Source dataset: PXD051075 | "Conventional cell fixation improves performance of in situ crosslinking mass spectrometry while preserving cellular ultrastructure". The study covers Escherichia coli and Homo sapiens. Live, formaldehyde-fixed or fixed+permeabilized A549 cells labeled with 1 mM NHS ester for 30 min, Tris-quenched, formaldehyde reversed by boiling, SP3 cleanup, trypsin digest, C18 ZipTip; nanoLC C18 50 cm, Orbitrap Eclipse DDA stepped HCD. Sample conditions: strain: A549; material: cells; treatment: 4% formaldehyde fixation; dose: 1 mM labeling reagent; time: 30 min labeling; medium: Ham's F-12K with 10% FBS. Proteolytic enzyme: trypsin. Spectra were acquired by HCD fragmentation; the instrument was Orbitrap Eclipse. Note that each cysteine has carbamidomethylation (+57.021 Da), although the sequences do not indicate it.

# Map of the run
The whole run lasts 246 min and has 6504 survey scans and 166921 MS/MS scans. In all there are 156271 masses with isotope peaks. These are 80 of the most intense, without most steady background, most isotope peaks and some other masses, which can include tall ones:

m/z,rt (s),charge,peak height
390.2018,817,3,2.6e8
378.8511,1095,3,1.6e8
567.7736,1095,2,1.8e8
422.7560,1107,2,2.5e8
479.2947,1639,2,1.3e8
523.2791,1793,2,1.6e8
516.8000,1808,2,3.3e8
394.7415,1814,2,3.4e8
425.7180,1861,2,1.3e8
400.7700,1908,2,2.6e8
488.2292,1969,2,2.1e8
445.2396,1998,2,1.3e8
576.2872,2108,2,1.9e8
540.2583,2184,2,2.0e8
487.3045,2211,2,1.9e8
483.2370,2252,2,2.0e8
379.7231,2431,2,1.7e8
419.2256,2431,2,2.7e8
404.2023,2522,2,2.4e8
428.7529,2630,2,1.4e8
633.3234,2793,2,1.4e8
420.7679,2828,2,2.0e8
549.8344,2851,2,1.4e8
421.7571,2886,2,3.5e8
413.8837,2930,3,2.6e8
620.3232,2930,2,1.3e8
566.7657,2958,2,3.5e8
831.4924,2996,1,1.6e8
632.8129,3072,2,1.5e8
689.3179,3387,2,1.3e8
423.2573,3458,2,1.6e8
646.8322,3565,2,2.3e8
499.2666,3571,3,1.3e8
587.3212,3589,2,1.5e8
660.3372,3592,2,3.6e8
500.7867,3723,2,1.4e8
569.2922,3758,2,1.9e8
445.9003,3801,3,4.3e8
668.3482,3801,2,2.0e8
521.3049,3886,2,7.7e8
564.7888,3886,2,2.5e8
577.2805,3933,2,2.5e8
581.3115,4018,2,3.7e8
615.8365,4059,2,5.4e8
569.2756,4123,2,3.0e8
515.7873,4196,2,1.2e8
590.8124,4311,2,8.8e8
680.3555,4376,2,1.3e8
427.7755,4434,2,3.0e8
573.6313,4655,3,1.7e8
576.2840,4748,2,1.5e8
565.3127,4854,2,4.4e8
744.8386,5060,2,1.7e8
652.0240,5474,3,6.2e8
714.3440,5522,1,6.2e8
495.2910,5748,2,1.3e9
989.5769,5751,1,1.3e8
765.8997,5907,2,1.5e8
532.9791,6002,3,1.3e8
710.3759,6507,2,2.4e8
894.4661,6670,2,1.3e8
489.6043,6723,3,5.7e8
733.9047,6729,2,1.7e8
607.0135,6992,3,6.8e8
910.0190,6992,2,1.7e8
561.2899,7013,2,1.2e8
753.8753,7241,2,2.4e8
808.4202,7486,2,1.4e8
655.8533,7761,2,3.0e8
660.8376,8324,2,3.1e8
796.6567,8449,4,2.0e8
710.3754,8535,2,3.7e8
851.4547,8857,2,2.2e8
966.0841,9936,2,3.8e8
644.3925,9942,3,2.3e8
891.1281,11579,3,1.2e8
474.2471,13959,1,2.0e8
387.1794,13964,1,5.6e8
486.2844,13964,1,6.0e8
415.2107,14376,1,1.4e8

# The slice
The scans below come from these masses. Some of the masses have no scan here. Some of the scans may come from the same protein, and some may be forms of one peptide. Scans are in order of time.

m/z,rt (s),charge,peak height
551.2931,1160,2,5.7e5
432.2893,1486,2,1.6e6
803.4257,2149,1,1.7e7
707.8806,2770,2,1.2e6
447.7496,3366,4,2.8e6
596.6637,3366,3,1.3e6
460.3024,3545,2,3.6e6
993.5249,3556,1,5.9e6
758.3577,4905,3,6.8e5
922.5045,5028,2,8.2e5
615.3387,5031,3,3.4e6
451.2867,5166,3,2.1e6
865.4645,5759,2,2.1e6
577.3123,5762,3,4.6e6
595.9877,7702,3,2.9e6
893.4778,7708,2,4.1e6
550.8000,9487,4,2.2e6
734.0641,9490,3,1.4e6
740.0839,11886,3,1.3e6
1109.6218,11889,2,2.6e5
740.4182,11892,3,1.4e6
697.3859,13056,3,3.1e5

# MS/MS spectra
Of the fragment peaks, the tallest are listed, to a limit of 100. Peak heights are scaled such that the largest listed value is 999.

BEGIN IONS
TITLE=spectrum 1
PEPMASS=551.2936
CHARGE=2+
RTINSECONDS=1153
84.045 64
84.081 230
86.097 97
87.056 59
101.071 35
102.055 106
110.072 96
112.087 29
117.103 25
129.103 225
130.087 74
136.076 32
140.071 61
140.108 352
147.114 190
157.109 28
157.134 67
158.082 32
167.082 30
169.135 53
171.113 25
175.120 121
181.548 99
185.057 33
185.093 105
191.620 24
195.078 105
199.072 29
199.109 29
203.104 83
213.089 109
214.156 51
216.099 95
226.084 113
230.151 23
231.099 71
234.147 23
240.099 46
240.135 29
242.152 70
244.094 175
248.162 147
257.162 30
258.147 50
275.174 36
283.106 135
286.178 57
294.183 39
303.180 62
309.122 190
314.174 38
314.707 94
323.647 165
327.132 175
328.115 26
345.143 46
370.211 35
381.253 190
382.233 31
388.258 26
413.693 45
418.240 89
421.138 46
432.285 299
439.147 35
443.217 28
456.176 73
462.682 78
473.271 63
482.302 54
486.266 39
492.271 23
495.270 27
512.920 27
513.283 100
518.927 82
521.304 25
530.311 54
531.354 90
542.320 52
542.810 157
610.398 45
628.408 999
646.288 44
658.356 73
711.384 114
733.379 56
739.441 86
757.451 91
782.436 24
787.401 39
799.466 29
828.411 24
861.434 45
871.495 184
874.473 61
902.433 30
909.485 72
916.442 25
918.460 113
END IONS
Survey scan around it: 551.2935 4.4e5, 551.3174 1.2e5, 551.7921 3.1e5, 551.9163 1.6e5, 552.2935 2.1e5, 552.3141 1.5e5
Candidate sequences:
#1 ETNEPVK(prop)TK (0.90)
From: X-ray repair cross-complementing protein 6 (XRCC6, P12956)
Annotation: 628.408: y5, 432.285: y3, 84.081: immonium K-17, 129.103: y1-18, 381.253: int. PVK(prop), 147.114: y1, 871.495: y7, 327.132: b3-18, 248.162: y2, 213.089: b2-18, 102.055: a1, 314.707: y5^2+, 757.451: y6, 531.354: y4, 739.441: y6-18, 203.104: a2, 130.087: y1-17, 456.176: b4-18, 231.099: b2, 84.045: immonium E-18, 87.056: immonium N, 482.302: int. PVK(prop)T, 345.143: b3, 610.398: y5-18, 328.115: b3-17, 230.151: y2-18

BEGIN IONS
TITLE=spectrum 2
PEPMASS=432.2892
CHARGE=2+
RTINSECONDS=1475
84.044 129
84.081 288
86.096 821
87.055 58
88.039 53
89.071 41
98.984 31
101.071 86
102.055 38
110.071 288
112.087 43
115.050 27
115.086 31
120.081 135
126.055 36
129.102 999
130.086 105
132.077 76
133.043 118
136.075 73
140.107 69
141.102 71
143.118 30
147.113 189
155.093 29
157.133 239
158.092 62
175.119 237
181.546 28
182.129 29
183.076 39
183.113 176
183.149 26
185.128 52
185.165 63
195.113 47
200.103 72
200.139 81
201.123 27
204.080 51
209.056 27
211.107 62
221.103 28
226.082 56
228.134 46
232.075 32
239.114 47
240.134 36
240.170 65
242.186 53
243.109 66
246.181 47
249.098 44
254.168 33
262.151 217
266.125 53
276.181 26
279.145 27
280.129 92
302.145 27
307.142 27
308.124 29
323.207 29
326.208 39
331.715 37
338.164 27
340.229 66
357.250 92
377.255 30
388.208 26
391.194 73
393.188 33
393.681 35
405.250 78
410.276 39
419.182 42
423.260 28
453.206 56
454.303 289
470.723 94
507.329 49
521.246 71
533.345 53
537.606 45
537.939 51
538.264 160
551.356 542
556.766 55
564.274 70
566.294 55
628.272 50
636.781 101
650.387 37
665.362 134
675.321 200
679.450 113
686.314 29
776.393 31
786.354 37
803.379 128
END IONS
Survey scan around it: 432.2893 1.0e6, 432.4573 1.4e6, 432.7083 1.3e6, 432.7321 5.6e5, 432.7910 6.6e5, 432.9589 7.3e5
Candidate sequences:
#1 ALKPPPIK (0.95)
From: X-ray repair cross-complementing protein 6 (XRCC6, P12956)
Annotation: 129.102: y1-18, 86.096: immonium L/I, 551.356: y5, 454.303: y4, 84.081: immonium K-17, 157.133: a2, 147.113: y1, 679.450: y6, 130.086: y1-17, 357.250: y3, 405.250: int. PPPI, 340.229: y6^2+, 242.186: y2-18, 185.128: b2, 507.329: b5, 410.276: b4, 331.715: y6-17^2+, 254.168: b5^2+, 323.207: int. KPP, 276.181: y5^2+
Further peaks fit a co-eluting peptide: LNQVCATHQHFESR/4 at m/z 432.46, with 175.119: y1, 228.134: b2, 262.151: y2, 391.194: y3, 538.264: y4, 675.321: y5, 803.379: y6

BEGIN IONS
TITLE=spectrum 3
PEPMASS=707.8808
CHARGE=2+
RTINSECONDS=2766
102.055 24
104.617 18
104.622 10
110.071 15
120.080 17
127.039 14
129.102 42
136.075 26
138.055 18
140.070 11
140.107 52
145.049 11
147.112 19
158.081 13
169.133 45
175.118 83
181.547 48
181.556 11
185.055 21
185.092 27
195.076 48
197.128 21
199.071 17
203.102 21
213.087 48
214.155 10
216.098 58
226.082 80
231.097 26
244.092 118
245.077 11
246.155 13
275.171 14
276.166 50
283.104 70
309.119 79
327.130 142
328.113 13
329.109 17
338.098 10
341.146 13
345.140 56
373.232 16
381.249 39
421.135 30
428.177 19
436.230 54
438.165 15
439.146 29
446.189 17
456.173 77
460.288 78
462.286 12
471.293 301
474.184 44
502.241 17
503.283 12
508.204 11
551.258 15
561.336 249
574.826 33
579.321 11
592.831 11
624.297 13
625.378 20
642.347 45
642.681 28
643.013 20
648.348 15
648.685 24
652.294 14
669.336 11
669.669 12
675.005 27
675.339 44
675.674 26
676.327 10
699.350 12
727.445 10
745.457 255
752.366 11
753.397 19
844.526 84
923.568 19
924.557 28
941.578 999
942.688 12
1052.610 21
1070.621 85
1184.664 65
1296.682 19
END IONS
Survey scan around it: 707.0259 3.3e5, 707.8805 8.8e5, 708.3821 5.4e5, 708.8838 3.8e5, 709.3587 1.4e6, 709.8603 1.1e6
Against scan 1, this peptide measures about 313.17 Da heavier. Recurring here: that scan's b2 and b3. Shifted by that mass: that scan's y1 to 460.288 (y3 here), y2 to 561.336 (y4 here), y3 to 745.457 (y5 here), y4 to 844.526 (y6 here), y5 to 941.578 (y7 here).
Candidate sequences:
#1 ETNEPVK(prop)TK(prop)TR (0.90)
From: X-ray repair cross-complementing protein 6 (XRCC6, P12956)
Annotation: 941.578: y7, 471.293: y7^2+, 745.457: y5, 561.336: y4, 327.130: b3-18, 244.092: int. NE, 1070.621: y8, 844.526: y6, 175.118: y1, 226.082: int. NE-18, 460.288: y3, 456.173: b4-18, 1184.664: y9, 216.098: int. TN, 345.140: b3, 276.166: y2, 213.087: b2-18, 169.133: int. PV-28, 474.184: b4, 381.249: int. PVK(prop), 924.557: y7-17, 231.097: b2, 102.055: a1, 197.128: int. PV, 1052.610: y8-18, 203.102: a2, 923.568: y7-18, 446.189: a4, 373.232: y5^2+, 652.294: b6-18, 341.146: int. NEP, 328.113: b3-17, 462.286: y7-18^2+, 592.831: y9^2+, 727.445: y5-18

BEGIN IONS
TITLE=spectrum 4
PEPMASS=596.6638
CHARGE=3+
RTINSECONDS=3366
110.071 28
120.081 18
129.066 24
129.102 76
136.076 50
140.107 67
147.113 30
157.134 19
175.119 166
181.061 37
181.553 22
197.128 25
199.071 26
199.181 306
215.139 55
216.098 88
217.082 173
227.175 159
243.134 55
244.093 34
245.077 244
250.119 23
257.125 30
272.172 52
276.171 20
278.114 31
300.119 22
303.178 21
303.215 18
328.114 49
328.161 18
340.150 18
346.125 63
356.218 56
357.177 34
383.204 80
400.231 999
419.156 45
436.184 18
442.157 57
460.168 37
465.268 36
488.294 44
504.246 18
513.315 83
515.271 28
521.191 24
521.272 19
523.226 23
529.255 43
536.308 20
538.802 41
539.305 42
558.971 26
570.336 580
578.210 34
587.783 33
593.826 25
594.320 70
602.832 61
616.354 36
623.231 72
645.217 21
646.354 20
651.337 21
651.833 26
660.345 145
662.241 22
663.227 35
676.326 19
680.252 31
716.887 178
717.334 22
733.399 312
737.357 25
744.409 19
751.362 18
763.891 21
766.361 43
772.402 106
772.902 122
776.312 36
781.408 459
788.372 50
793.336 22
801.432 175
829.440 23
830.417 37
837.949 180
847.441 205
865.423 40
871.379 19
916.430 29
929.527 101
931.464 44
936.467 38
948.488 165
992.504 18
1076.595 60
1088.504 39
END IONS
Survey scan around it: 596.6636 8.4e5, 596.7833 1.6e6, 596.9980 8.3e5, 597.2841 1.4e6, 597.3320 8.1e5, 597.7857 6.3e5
Candidate sequences:
#1 ILELDQFKGQQGQKR (0.99)
From: X-ray repair cross-complementing protein 6 (XRCC6, P12956)
Annotation: 781.408: y13^2+, 199.181: a2, 837.949: y14^2+, 716.887: y12^2+, 801.432: y7, 175.119: y1, 227.175: b2, 660.345: y11^2+, 772.902: y13-17^2+, 772.402: y13-18^2+, 929.527: y8, 594.320: y10-17^2+, 602.832: y10^2+, 1076.595: y9, 356.218: b3, 488.294: y4, 539.305: y9^2+ 13C, 538.802: y9^2+, 465.268: y8^2+, 616.354: y5, 357.177: int. LDQ, 558.971: y14^3+, 651.833: y11-17^2+, 829.440: y14-17^2+, 651.337: y11-18^2+, 521.272: y13^3+, 744.409: y6, 303.215: y2, 504.246: int. LDQF, 120.081: immonium F
Further peaks fit a co-eluting peptide: DETNYGIPQR/2 at m/z 596.78, with 245.077: b2, 303.178: y2, 346.125: b3, 400.231: y3, 460.168: b4, 513.315: y4, 570.336: y5, 623.231: b5, 680.252: b6, 733.399: y6, 793.336: b7, 847.441: y7, 948.488: y8

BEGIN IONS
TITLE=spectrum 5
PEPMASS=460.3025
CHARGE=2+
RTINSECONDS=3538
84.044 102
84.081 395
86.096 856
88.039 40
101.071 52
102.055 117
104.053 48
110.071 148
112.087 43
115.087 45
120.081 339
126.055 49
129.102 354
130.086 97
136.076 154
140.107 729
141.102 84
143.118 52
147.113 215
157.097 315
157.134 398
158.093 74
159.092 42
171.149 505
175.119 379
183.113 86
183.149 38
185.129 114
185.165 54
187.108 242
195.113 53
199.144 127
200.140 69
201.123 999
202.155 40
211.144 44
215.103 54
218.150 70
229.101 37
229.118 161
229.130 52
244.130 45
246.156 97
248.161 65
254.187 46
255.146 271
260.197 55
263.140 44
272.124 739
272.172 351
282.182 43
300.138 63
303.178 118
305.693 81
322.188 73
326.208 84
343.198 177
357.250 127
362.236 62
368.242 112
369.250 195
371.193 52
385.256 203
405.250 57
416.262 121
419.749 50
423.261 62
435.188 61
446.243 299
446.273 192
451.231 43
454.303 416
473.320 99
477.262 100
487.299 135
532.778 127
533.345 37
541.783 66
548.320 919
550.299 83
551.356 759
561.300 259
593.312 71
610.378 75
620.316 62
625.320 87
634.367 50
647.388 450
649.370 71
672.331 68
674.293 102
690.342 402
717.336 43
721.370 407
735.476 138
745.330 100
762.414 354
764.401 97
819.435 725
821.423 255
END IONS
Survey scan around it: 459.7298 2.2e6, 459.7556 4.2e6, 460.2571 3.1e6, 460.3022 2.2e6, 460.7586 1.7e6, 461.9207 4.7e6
Compared with scan 2, the neutral mass is about 56.03 Da heavier. The peaks in common include scan 2's b2, y1, y3, y4 and y5. Shifted by that mass, divided by the ion's charge: scan 2's b5^2+ to 282.182, y6 to 735.476, y6^2+ to 368.242.
Candidate sequences:
#1 ALK(prop)PPPIK (0.90)
From: X-ray repair cross-complementing protein 6 (XRCC6, P12956)
Annotation: 86.096: immonium L/I, 551.356: y5, 454.303: y4, 157.134: a2, 84.081: immonium K-17, 129.102: y1-18, 147.113: y1, 369.250: b3, 735.476: y6, 357.250: y3, 185.129: b2, 368.242: y6^2+, 130.086: y1-17, 260.197: y2, 282.182: b5^2+

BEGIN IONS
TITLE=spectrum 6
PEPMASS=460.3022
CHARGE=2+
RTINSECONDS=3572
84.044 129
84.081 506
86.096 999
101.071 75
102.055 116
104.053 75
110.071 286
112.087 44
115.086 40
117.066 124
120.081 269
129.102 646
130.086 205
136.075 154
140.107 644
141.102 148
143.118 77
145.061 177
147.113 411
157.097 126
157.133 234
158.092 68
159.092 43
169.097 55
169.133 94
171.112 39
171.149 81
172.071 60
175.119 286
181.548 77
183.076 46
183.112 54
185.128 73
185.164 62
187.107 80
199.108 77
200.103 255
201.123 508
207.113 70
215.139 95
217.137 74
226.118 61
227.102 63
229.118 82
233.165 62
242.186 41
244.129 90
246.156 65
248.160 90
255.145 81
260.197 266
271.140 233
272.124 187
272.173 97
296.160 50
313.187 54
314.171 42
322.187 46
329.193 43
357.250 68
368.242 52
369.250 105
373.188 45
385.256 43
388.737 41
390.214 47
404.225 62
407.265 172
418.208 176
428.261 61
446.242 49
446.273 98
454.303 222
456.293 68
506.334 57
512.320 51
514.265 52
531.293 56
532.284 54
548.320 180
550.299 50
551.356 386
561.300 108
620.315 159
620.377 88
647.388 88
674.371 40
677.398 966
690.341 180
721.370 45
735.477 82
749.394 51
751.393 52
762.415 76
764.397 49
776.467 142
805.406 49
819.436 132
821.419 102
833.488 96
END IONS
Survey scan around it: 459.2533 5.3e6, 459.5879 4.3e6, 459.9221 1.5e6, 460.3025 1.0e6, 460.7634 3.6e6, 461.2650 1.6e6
Same precursor as scan 5. Recurring here: scan 5's b3, y1, y2, y3, y4, y5, y6 and y6^2+.
Candidate sequences:
#1 ALK(prop)PPPIK (0.90)
From: X-ray repair cross-complementing protein 6 (XRCC6, P12956)
Annotation: 86.096: immonium L/I, 129.102: y1-18, 84.081: immonium K-17, 147.113: y1, 551.356: y5, 260.197: y2, 157.133: a2, 454.303: y4, 130.086: y1-17, 369.250: b3, 735.477: y6, 185.128: b2, 357.250: y3, 368.242: y6^2+, 242.186: y2-18

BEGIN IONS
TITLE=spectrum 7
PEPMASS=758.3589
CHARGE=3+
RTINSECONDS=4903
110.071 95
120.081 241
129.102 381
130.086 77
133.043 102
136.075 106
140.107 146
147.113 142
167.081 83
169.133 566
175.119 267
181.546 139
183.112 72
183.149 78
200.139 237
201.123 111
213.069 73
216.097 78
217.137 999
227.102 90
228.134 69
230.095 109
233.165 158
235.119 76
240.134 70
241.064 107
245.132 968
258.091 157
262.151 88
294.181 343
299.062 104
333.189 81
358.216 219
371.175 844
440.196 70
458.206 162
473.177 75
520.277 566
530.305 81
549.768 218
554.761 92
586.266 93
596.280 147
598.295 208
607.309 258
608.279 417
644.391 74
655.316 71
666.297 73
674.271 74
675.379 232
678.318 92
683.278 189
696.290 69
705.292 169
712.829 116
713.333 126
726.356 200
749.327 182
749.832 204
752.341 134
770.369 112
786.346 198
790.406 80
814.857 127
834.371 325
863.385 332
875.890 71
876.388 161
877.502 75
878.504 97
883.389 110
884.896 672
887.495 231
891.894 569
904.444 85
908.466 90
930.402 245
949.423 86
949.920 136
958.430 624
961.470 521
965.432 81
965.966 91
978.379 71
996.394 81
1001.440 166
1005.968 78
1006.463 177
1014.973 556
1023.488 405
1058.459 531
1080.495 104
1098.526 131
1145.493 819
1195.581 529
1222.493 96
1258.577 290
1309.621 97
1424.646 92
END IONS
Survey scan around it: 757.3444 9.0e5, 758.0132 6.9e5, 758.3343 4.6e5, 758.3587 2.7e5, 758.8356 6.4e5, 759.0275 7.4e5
Candidate sequences:
#1 IMLFTNEDNPHGNDSAK(prop)ASR (0.70)
From: X-ray repair cross-complementing protein 6 (XRCC6, P12956), if the peptide is right
Annotation: 217.137: a2, 245.132: b2, 884.896: y16^2+, 958.430: y17^2+, 1014.973: y18^2+, 1195.581: y11, 961.470: y9, 834.371: y15^2+, 175.119: y1, 120.081: immonium F, 675.379: y6, 358.216: b3, 549.768: y10^2+, 598.295: y11^2+, 1006.463: b18^2+, 876.388: y16-17^2+, 949.920: y17-17^2+, 1098.526: y10, 713.333: y13^2+ 13C, 712.829: y13^2+, 1080.495: y19^2+, 1309.621: y12, 110.071: immonium H, 1424.646: y13, 262.151: y2, 949.423: y17-18^2+, 904.444: y8, 333.189: y3, 790.406: y7, 1005.968: y18-18^2+, 655.316: y12^2+, 875.890: y16-18^2+

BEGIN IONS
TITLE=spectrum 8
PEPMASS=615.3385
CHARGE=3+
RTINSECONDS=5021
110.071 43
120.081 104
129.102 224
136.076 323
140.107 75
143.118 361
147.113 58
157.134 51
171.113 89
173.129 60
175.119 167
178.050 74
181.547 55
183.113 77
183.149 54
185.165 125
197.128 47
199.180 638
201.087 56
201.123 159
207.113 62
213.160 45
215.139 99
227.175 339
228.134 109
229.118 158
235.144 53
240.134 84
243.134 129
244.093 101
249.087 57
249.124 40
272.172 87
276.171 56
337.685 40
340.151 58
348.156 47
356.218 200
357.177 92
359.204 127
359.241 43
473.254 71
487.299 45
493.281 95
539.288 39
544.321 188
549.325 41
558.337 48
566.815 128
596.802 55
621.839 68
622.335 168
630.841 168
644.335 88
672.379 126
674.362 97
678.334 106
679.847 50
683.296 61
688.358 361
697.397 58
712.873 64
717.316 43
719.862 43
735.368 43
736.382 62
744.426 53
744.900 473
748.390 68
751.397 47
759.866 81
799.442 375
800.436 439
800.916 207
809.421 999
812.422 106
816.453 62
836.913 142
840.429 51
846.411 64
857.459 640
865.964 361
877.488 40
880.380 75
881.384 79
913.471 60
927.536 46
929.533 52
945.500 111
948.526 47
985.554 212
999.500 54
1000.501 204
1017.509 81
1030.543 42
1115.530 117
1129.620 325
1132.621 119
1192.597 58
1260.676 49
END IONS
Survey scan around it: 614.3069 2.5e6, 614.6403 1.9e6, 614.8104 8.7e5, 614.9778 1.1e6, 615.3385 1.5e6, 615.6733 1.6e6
Compared with scan 4, this peptide measures about 56.02 Da heavier. Shared peaks include that scan's b2, b3 and y1. Shifted by that mass: that scan's y2 to 359.241, y4 to 544.321, y5 to 672.379, y6 to 800.436, y7 to 857.459.
Candidate sequences:
#1 ILELDQFKGQQGQK(prop)R (0.90)
From: X-ray repair cross-complementing protein 6 (XRCC6, P12956)
Annotation: 809.421: y13^2+, 857.459: y7, 199.180: a2, 744.900: y12^2+, 800.436: y6, 688.358: y11^2+, 865.964: y14^2+, 227.175: b2, 985.554: y8, 356.218: b3, 544.321: y4, 630.841: y10^2+, 622.335: y10-17^2+, 175.119: y1, 201.123: int. LD-28, 229.118: int. LD, 243.134: int. LE, 566.815: y9^2+, 672.379: y5, 1132.621: y9, 120.081: immonium F, 244.093: int. DQ, 215.139: int. LE-28, 493.281: y8^2+, 357.177: int. LDQ, 736.382: y12-17^2+, 276.171: int. FK, 840.429: y7-17, 679.847: y11-17^2+, 1260.676: y10, 487.299: y3, 359.241: y2

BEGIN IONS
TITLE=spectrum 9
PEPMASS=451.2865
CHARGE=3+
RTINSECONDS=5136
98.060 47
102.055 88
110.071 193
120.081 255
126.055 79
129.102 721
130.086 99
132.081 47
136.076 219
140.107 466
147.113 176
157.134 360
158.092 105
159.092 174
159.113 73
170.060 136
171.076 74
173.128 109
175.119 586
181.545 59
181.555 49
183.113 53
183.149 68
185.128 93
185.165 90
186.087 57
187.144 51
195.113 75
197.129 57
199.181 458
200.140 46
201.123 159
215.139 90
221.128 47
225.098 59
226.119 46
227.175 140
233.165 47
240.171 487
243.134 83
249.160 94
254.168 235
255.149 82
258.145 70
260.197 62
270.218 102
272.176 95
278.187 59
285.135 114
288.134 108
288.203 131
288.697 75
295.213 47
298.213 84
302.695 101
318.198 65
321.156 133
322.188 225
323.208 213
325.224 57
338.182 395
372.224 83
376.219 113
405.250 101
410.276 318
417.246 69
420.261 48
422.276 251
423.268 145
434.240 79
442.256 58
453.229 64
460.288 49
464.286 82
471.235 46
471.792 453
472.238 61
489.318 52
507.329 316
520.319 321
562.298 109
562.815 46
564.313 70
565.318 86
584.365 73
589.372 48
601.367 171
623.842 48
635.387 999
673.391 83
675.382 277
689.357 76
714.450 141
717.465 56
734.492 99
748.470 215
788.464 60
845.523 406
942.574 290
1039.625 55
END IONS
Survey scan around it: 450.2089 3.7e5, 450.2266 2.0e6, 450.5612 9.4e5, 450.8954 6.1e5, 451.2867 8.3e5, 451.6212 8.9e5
Compared with scan 2, the neutral mass is about 488.27 Da heavier. The peaks in common include scan 2's b2, b4, b5 and b5^2+. Moved by the same mass, divided by the ion's charge: that scan's y1 to 635.387 (y4 here), y3 to 845.523 (y6 here), y4 to 942.574 (y7 here), y5 to 1039.625 (y8 here), y5^2+ to 520.319 (y8^2+ here).
Candidate sequences:
#1 ALKPPPIK(prop)LYR (0.85)
From: X-ray repair cross-complementing protein 6 (XRCC6, P12956)
Annotation: 635.387: y4, 175.119: y1, 471.792: y7^2+, 845.523: y6, 338.182: y2, 157.134: a2, 520.319: y8^2+, 410.276: b4, 507.329: b5, 942.574: y7, 254.168: b5^2+, 136.076: immonium Y, 748.470: y5, 323.208: int. KPP, 423.268: y6^2+, 321.156: y2-17, 158.092: y1-17, 270.218: int. IK(prop)-28, 302.695: b6^2+, 405.250: int. PPPI, 185.128: b2, 298.213: int. IK(prop), 434.240: y3-17, 195.113: int. PP, 584.365: y9^2+, 318.198: y4^2+, 197.129: b4-17^2+, 717.465: b7, 1039.625: y8, 489.318: b5-18, 589.372: b10^2+, 420.261: int. KPPP, 295.213: b3-18

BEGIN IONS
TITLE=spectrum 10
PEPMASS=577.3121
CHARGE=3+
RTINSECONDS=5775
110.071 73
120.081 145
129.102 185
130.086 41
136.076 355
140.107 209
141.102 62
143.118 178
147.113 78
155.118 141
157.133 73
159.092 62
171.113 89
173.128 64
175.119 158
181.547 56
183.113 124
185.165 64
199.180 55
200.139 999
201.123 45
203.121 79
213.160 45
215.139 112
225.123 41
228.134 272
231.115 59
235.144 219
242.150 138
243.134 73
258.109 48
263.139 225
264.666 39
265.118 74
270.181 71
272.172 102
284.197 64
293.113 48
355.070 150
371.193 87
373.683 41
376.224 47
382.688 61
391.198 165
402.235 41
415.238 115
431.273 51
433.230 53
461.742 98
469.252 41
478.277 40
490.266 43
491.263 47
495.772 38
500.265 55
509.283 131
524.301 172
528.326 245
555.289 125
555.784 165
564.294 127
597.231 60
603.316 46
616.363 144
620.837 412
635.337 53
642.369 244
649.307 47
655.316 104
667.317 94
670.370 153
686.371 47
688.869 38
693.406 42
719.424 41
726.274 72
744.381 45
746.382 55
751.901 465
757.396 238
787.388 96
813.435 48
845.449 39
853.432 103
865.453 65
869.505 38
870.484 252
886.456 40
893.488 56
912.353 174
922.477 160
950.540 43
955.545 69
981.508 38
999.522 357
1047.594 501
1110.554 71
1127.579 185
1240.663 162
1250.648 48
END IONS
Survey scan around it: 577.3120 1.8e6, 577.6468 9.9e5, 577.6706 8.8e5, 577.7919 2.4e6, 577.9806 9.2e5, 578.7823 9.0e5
Candidate sequences:
#1 NIYVLQELDNPGAKR (0.99)
From: X-ray repair cross-complementing protein 6 (XRCC6, P12956)
Annotation: 200.139: a2, 751.901: y13^2+, 620.837: y11^2+, 999.522: y9, 136.076: immonium Y, 228.134: b2, 870.484: y8, 528.326: y5, 642.369: y6, 757.396: y7, 263.139: int. YV, 235.144: int. YV-28, 1127.579: y10, 555.784: y10-17^2+, 391.198: b3, 1240.663: y11, 175.119: y1, 670.370: y12^2+, 242.150: int. LQ, 564.294: y10^2+, 555.289: y10-18^2+, 215.139: int. EL-28, 371.193: int. LQE, 243.134: int. EL, 1110.554: y10-17, 185.165: int. VL-28, 500.265: y9^2+, 431.273: y4, 258.109: int. QE, 376.224: int. IYV, 491.263: y9-18^2+, 213.160: int. VL, 490.266: b4, 225.123: int. EL-18, 264.666: y5^2+, 981.508: y9-18
Further peaks fit a co-eluting peptide: GQHVTGSPFQFTVGPLGEGGAHK/4 at m/z 577.79, with 147.113: y1, 469.252: y5, 655.316: y7, 667.317: b7, 865.453: y9, 922.477: y10

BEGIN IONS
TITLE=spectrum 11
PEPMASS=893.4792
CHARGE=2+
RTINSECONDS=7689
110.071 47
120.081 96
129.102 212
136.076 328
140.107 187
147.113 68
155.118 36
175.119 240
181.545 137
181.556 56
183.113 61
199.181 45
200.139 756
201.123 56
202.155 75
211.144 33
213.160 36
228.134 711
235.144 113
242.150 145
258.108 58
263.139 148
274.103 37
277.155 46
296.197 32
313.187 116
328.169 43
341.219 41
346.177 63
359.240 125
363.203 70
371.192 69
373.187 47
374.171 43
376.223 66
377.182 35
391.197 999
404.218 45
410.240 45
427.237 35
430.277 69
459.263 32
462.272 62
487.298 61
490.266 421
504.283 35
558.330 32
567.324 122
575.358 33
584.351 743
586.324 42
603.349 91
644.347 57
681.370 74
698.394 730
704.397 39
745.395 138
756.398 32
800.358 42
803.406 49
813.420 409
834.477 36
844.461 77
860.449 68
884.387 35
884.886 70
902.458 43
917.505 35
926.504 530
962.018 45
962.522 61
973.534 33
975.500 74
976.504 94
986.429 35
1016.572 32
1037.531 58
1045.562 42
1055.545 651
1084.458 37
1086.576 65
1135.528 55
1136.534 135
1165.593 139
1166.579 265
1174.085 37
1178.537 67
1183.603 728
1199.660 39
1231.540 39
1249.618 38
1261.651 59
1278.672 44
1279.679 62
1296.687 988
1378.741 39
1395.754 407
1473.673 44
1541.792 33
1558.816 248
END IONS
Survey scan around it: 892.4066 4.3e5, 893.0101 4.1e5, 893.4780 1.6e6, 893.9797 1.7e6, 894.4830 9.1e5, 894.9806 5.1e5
Relative to scan 10, the neutral mass is about 56.03 Da heavier. The peaks in common include that scan's b2, b3, b4 and y1. Shifted by that mass: scan 10's y4 to 487.298, y5 to 584.351, y6 to 698.394, y7 to 813.420, y8 to 926.504.
Candidate sequences:
#1 NIYVLQELDNPGAK(prop)R (0.90)
From: X-ray repair cross-complementing protein 6 (XRCC6, P12956)
Annotation: 391.197: b3, 1296.687: y11, 200.139: a2, 584.351: y5, 698.394: y6, 1183.603: y10, 228.134: b2, 1055.545: y9, 926.504: y8, 490.266: b4, 813.420: y7, 1395.754: y12, 136.076: immonium Y, 1166.579: y10-17, 1558.816: y13, 175.119: y1, 263.139: int. YV, 242.150: int. LQ, 1165.593: y10-18, 359.240: y2, 567.324: y5-17, 313.187: int. GAK(prop), 235.144: int. YV-28, 603.349: b5, 681.370: y6-17, 363.203: a3, 430.277: y3, 371.192: int. LQE, 860.449: b7, 376.223: int. IYV, 462.272: a4, 1279.679: y11-18 13C, 487.298: y4, 258.108: int. QE, 1037.531: y9-18, 373.187: b3-18, 277.155: int. IY, 410.240: int. PGAK(prop), 1278.672: y11-18, 374.171: b3-17, 586.324: b5-17, 341.219: int. VLQ, 1378.741: y12-17, 213.160: int. VL, 504.283: int. YVLQ, 575.358: a5, 1541.792: y13-17, 973.534: b8

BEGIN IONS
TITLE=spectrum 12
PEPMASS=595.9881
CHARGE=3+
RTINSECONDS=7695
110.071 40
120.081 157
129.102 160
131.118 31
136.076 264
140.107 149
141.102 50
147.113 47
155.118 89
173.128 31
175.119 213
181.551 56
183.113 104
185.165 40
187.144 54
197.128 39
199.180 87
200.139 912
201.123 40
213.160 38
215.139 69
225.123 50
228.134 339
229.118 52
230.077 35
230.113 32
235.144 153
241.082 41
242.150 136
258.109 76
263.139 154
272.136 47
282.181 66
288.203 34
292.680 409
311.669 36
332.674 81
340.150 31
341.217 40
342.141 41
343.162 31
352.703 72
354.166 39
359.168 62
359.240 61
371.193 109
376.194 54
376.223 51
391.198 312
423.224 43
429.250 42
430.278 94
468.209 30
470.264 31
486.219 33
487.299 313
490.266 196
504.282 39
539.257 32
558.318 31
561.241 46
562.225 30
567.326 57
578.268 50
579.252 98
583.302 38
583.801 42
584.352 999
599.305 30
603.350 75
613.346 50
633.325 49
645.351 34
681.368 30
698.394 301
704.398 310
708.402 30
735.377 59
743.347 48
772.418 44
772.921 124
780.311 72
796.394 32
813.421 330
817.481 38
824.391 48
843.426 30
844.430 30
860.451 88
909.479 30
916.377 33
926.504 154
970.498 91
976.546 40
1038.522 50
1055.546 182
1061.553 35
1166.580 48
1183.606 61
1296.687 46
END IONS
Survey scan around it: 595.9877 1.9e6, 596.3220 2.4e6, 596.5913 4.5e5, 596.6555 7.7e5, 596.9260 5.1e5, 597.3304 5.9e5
The same neutral mass as scan 11, in a different charge state and at about the same time. Shared peaks include scan 11's y4, y5, y6, y7, y8, y9, y10 and y11.
Candidate sequences:
#1 NIYVLQELDNPGAK(prop)R (0.90)
From: X-ray repair cross-complementing protein 6 (XRCC6, P12956)
Annotation: 584.352: y5, 200.139: a2, 292.680: y5^2+, 228.134: b2, 813.421: y7, 487.299: y4, 391.198: b3, 698.394: y6, 136.076: immonium Y, 175.119: y1, 490.266: b4, 1055.546: y9, 926.504: y8, 263.139: int. YV, 235.144: int. YV-28, 242.150: int. LQ, 371.193: int. LQE, 430.278: y3, 860.451: b7, 258.109: int. QE, 603.350: b5, 1183.606: y10, 359.240: y2, 567.326: y5-17, 229.118: int. LD, 376.223: int. IYV, 1038.522: y9-17, 1166.580: y10-17, 1296.687: y11, 583.801: y10-18^2+ 13C, 201.123: int. LD-28, 185.165: int. VL-28, 341.217: int. VLQ, 504.282: int. YVLQ, 583.302: y10-18^2+, 213.160: int. VL, 230.077: int. DN, 486.219: int. QELD, 796.394: y7-17, 230.113: int. QE-28, 343.162: int. LDN, 470.264: int. VLQE, 909.479: y8-17, 681.368: y6-17, 844.430: b7-17 13C, 843.426: b7-17

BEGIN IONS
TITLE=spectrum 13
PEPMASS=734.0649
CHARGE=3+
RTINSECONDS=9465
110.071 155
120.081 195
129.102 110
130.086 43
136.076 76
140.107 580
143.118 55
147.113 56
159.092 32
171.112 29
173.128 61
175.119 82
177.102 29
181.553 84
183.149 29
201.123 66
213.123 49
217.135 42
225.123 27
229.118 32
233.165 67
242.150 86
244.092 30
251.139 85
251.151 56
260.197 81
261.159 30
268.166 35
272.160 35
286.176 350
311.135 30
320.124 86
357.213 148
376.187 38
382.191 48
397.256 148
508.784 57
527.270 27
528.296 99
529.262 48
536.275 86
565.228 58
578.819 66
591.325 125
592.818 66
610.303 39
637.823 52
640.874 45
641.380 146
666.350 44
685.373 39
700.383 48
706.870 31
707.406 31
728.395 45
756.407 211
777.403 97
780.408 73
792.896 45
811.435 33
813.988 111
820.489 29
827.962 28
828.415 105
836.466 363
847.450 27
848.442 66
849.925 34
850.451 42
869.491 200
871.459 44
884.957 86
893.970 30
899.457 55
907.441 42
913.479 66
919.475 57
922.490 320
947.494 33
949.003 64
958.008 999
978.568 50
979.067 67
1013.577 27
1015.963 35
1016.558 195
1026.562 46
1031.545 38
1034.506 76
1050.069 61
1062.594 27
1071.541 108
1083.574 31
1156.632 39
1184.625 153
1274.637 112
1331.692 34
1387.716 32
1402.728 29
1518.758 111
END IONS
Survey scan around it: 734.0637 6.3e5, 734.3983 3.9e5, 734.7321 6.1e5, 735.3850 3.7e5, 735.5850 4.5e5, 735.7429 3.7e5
Candidate sequences:
#1 TK(prop)AGDLRDTGIFLDLMHLK (0.90)
From: X-ray repair cross-complementing protein 6 (XRCC6, P12956)
Annotation: 958.008: y17^2+, 836.466: y14^2+, 286.176: b2, 922.490: y16^2+, 756.407: y6, 869.491: y7, 120.081: immonium F, 1016.558: y8, 110.071: immonium H, 1184.625: b11, 397.256: y3, 357.213: b3, 641.380: y5, 129.102: y1-18, 1071.541: b10, 528.296: y4, 536.275: b10^2+, 260.197: y2, 780.408: b14^2+, 233.165: int. IF-28, 592.818: b11^2+, 913.479: b8, 201.123: int. DL-28, 949.003: y17-18^2+, 1050.069: y18^2+, 508.784: y8^2+, 147.113: y1, 251.151: int. HL, 143.118: int. GI-28, 700.383: y18^3+, 529.262: b5, 382.191: int. LMH, 728.395: precursor-17^3+, 666.350: b12^2+, 130.086: y1-17, 1156.632: a11, 376.187: int. FLD, 272.160: int. TGI, 268.166: b2-18, 1331.692: b12, 229.118: int. DL, 261.159: int. IF, 244.092: int. AGD, 171.112: int. GI, 1402.728: y12, 527.270: b10-18^2+

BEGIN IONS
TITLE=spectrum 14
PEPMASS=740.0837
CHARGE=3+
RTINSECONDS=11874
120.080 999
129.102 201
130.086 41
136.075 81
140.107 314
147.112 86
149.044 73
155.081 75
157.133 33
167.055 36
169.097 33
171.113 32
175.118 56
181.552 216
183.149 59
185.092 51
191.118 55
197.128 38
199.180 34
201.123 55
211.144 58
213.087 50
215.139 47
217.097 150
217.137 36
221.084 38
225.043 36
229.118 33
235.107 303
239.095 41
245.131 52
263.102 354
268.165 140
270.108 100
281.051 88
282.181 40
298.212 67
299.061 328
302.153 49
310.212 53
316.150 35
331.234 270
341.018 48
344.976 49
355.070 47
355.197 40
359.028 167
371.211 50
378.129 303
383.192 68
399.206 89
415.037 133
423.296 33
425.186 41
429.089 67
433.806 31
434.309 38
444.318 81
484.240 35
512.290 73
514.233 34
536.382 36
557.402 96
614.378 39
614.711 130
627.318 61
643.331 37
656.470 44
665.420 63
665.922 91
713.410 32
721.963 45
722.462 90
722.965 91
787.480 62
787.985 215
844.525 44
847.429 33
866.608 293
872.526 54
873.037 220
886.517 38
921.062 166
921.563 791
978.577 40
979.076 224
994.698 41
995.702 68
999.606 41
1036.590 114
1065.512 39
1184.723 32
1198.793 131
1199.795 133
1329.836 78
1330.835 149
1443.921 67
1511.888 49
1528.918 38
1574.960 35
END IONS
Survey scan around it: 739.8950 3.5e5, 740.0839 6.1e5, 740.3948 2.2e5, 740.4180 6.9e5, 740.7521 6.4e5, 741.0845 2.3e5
Candidate sequences:
#1 FDDPGLMLMGFKPLVLLK(prop)K (0.90)
From: X-ray repair cross-complementing protein 6 (XRCC6, P12956)
Annotation: 120.080: immonium F, 263.102: b2, 235.107: a2, 378.129: b3, 866.608: y7, 331.234: y2, 129.102: y1-18, 921.062: y16^2+, 268.165: int. PGL, 1199.795: y10 13C, 1198.793: y10, 270.108: int. DPG, 557.402: y4, 665.922: y11^2+ 13C, 399.206: int. PGLM, 147.112: y1, 444.318: y3, 1329.836: y11, 512.290: int. PGLML, 383.192: int. DPGL, 665.420: y11^2+, 787.480: y13^2+, 310.212: int. PLV, 302.153: int. GLM, 721.963: y12^2+, 656.470: y5, 994.698: y8, 130.086: y1-17, 978.577: y17^2+, 614.378: y16^3+, 643.331: int. PGLMLM, 536.382: int. PLVLL, 423.296: int. PLVL, 433.806: y7^2+

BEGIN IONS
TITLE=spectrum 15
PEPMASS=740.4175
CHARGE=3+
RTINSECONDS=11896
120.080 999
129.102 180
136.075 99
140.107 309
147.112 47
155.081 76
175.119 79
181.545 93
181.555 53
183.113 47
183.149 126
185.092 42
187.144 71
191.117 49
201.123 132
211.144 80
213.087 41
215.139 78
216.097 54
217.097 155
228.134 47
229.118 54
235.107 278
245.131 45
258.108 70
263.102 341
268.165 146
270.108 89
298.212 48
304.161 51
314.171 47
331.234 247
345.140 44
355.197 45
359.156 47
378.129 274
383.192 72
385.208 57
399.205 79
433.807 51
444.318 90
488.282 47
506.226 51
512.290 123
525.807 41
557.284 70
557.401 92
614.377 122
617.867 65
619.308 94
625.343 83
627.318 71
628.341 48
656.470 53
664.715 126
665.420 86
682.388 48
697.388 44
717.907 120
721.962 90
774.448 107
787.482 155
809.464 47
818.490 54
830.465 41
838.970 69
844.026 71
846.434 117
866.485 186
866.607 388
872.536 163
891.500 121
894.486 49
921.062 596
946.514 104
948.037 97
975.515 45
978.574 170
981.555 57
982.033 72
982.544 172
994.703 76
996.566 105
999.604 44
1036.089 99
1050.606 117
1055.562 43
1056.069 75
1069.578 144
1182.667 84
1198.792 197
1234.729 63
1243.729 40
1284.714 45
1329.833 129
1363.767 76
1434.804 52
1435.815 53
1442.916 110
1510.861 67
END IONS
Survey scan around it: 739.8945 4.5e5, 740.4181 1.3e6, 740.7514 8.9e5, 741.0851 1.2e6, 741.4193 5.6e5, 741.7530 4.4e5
Candidate sequences:
#1 FDDPGLMLMGFKPLVLLK(prop)K selected as M+1 (0.90)
From: X-ray repair cross-complementing protein 6 (XRCC6, P12956)
Annotation: 120.080: immonium F, 921.062: y16^2+, 866.607: y7, 263.102: b2, 235.107: a2, 378.129: b3, 331.234: y2, 1198.792: y10, 129.102: y1-18, 978.574: y17^2+, 872.536: y15^2+, 787.482: y13^2+, 268.165: int. PGL, 1329.833: y11, 183.149: int. PL-28, 512.290: int. PGLML, 614.377: y16^3+, 1442.916: y12, 1036.089: y18^2+, 557.401: y4, 721.962: y12^2+, 444.318: y3, 270.108: int. DPG, 665.420: y11^2+, 211.144: int. PL, 399.205: int. PGLM, 155.081: int. PG, 994.703: y8, 383.192: int. DPGL, 844.026: y14^2+, 656.470: y5, 433.807: y7^2+, 298.212: int. LK(prop), 147.112: y1, 245.131: int. LM, 185.092: int. DP-28, 213.087: int. DP

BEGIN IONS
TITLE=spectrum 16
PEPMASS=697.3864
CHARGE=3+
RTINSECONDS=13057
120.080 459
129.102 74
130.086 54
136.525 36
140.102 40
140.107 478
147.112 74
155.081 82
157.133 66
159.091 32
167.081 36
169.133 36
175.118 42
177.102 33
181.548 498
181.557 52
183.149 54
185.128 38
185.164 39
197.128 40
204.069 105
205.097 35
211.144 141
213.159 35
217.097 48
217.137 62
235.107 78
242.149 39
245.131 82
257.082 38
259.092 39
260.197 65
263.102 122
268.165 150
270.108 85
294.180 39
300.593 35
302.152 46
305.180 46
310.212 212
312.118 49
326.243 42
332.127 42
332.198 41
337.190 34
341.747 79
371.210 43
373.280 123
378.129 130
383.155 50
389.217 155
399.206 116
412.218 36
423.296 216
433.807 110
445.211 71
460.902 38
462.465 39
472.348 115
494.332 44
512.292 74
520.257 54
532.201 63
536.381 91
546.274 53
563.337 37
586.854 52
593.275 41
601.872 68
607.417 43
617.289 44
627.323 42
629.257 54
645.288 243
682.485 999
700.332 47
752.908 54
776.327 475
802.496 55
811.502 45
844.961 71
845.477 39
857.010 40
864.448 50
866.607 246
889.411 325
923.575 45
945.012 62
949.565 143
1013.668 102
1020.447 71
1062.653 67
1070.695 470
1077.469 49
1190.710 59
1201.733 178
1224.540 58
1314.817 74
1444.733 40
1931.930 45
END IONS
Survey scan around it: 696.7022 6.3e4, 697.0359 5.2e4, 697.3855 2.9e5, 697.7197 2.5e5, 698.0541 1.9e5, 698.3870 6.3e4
Against scan 14, the neutral mass is about 128.09 Da lighter. Shared peaks include scan 14's b2, b3 and y1. Moved by the same mass, divided by the ion's charge: scan 14's y8 to 866.607 (y7 here), y10 to 1070.695 (y9 here), y11 to 1201.733 (y10 here), y16^2+ to 857.010 (y15^2+ here).
Candidate sequences:
#1 FDDPGLMLMGFK(prop)PLVLLK (0.90)
From: X-ray repair cross-complementing protein 6 (XRCC6, P12956)
Annotation: 682.485: y6, 776.327: b7, 1070.695: y9, 120.080: immonium F, 889.411: b8, 866.607: y7, 645.288: b6, 423.296: int. PLVL, 310.212: int. PLV, 1201.733: y10, 389.217: int. GFK(prop), 268.165: int. PGL, 211.144: int. PL, 378.129: b3, 373.280: y3, 263.102: b2, 399.206: int. PGLM, 472.348: y4, 433.807: y7^2+, 1013.668: y8, 536.381: int. PLVLL, 270.108: int. DPG, 155.081: int. PG, 245.131: int. LM, 341.747: y6^2+, 235.107: a2, 512.292: int. PGLML, 129.102: y1-18, 1314.817: y11, 147.112: y1, 1020.447: b9, 260.197: y2, 532.201: b5, 217.137: int. LM-28, 1224.540: b11, 130.086: y1-17, 520.257: int. MGFK(prop), 183.149: int. PL-28, 1077.469: b10, 302.152: int. GLM, 494.332: int. K(prop)PLV, 617.289: a6, 326.243: int. LVL, 332.198: int. FK(prop), 857.010: y15^2+, 185.164: int. LV-28, 205.097: int. GF, 213.159: int. LV, 177.102: int. GF-28

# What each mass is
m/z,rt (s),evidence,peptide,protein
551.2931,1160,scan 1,ETNEPVK(prop)TK,XRCC6
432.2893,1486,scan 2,ALKPPPIK,XRCC6
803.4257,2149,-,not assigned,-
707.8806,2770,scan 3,ETNEPVK(prop)TK(prop)TR,XRCC6
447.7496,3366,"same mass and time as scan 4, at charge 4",ILELDQFKGQQGQKR,XRCC6
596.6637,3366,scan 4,ILELDQFKGQQGQKR,XRCC6
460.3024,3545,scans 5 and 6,ALK(prop)PPPIK,XRCC6
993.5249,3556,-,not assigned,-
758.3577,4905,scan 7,IMLFTNEDNPHGNDSAK(prop)ASR (uncertain),"XRCC6, if the peptide is right"
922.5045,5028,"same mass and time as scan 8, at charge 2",ILELDQFKGQQGQK(prop)R,XRCC6
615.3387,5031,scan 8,ILELDQFKGQQGQK(prop)R,XRCC6
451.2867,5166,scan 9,ALKPPPIK(prop)LYR,XRCC6
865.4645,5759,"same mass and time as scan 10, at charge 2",NIYVLQELDNPGAKR,XRCC6
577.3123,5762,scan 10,NIYVLQELDNPGAKR,XRCC6
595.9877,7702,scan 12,NIYVLQELDNPGAK(prop)R,XRCC6
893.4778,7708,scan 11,NIYVLQELDNPGAK(prop)R,XRCC6
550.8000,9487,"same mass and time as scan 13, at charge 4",TK(prop)AGDLRDTGIFLDLMHLK,XRCC6
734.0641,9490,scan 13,TK(prop)AGDLRDTGIFLDLMHLK,XRCC6
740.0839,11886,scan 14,FDDPGLMLMGFKPLVLLK(prop)K,XRCC6
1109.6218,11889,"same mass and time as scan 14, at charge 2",FDDPGLMLMGFKPLVLLK(prop)K,XRCC6
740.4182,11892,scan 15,FDDPGLMLMGFKPLVLLK(prop)K selected as M+1,XRCC6
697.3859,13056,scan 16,FDDPGLMLMGFK(prop)PLVLLK,XRCC6

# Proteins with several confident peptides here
- Scans 1, 2, 3, 4, 5, 6, 8, 9, 10, 11, 12, 13, 14, 15 and 16: 9 peptides of X-ray repair cross-complementing protein 6 (XRCC6, P12956). These scans cover residues 101-130, 188-206, 280-301 and 340-358 of its 609 residues. Scan 7 may belong here too.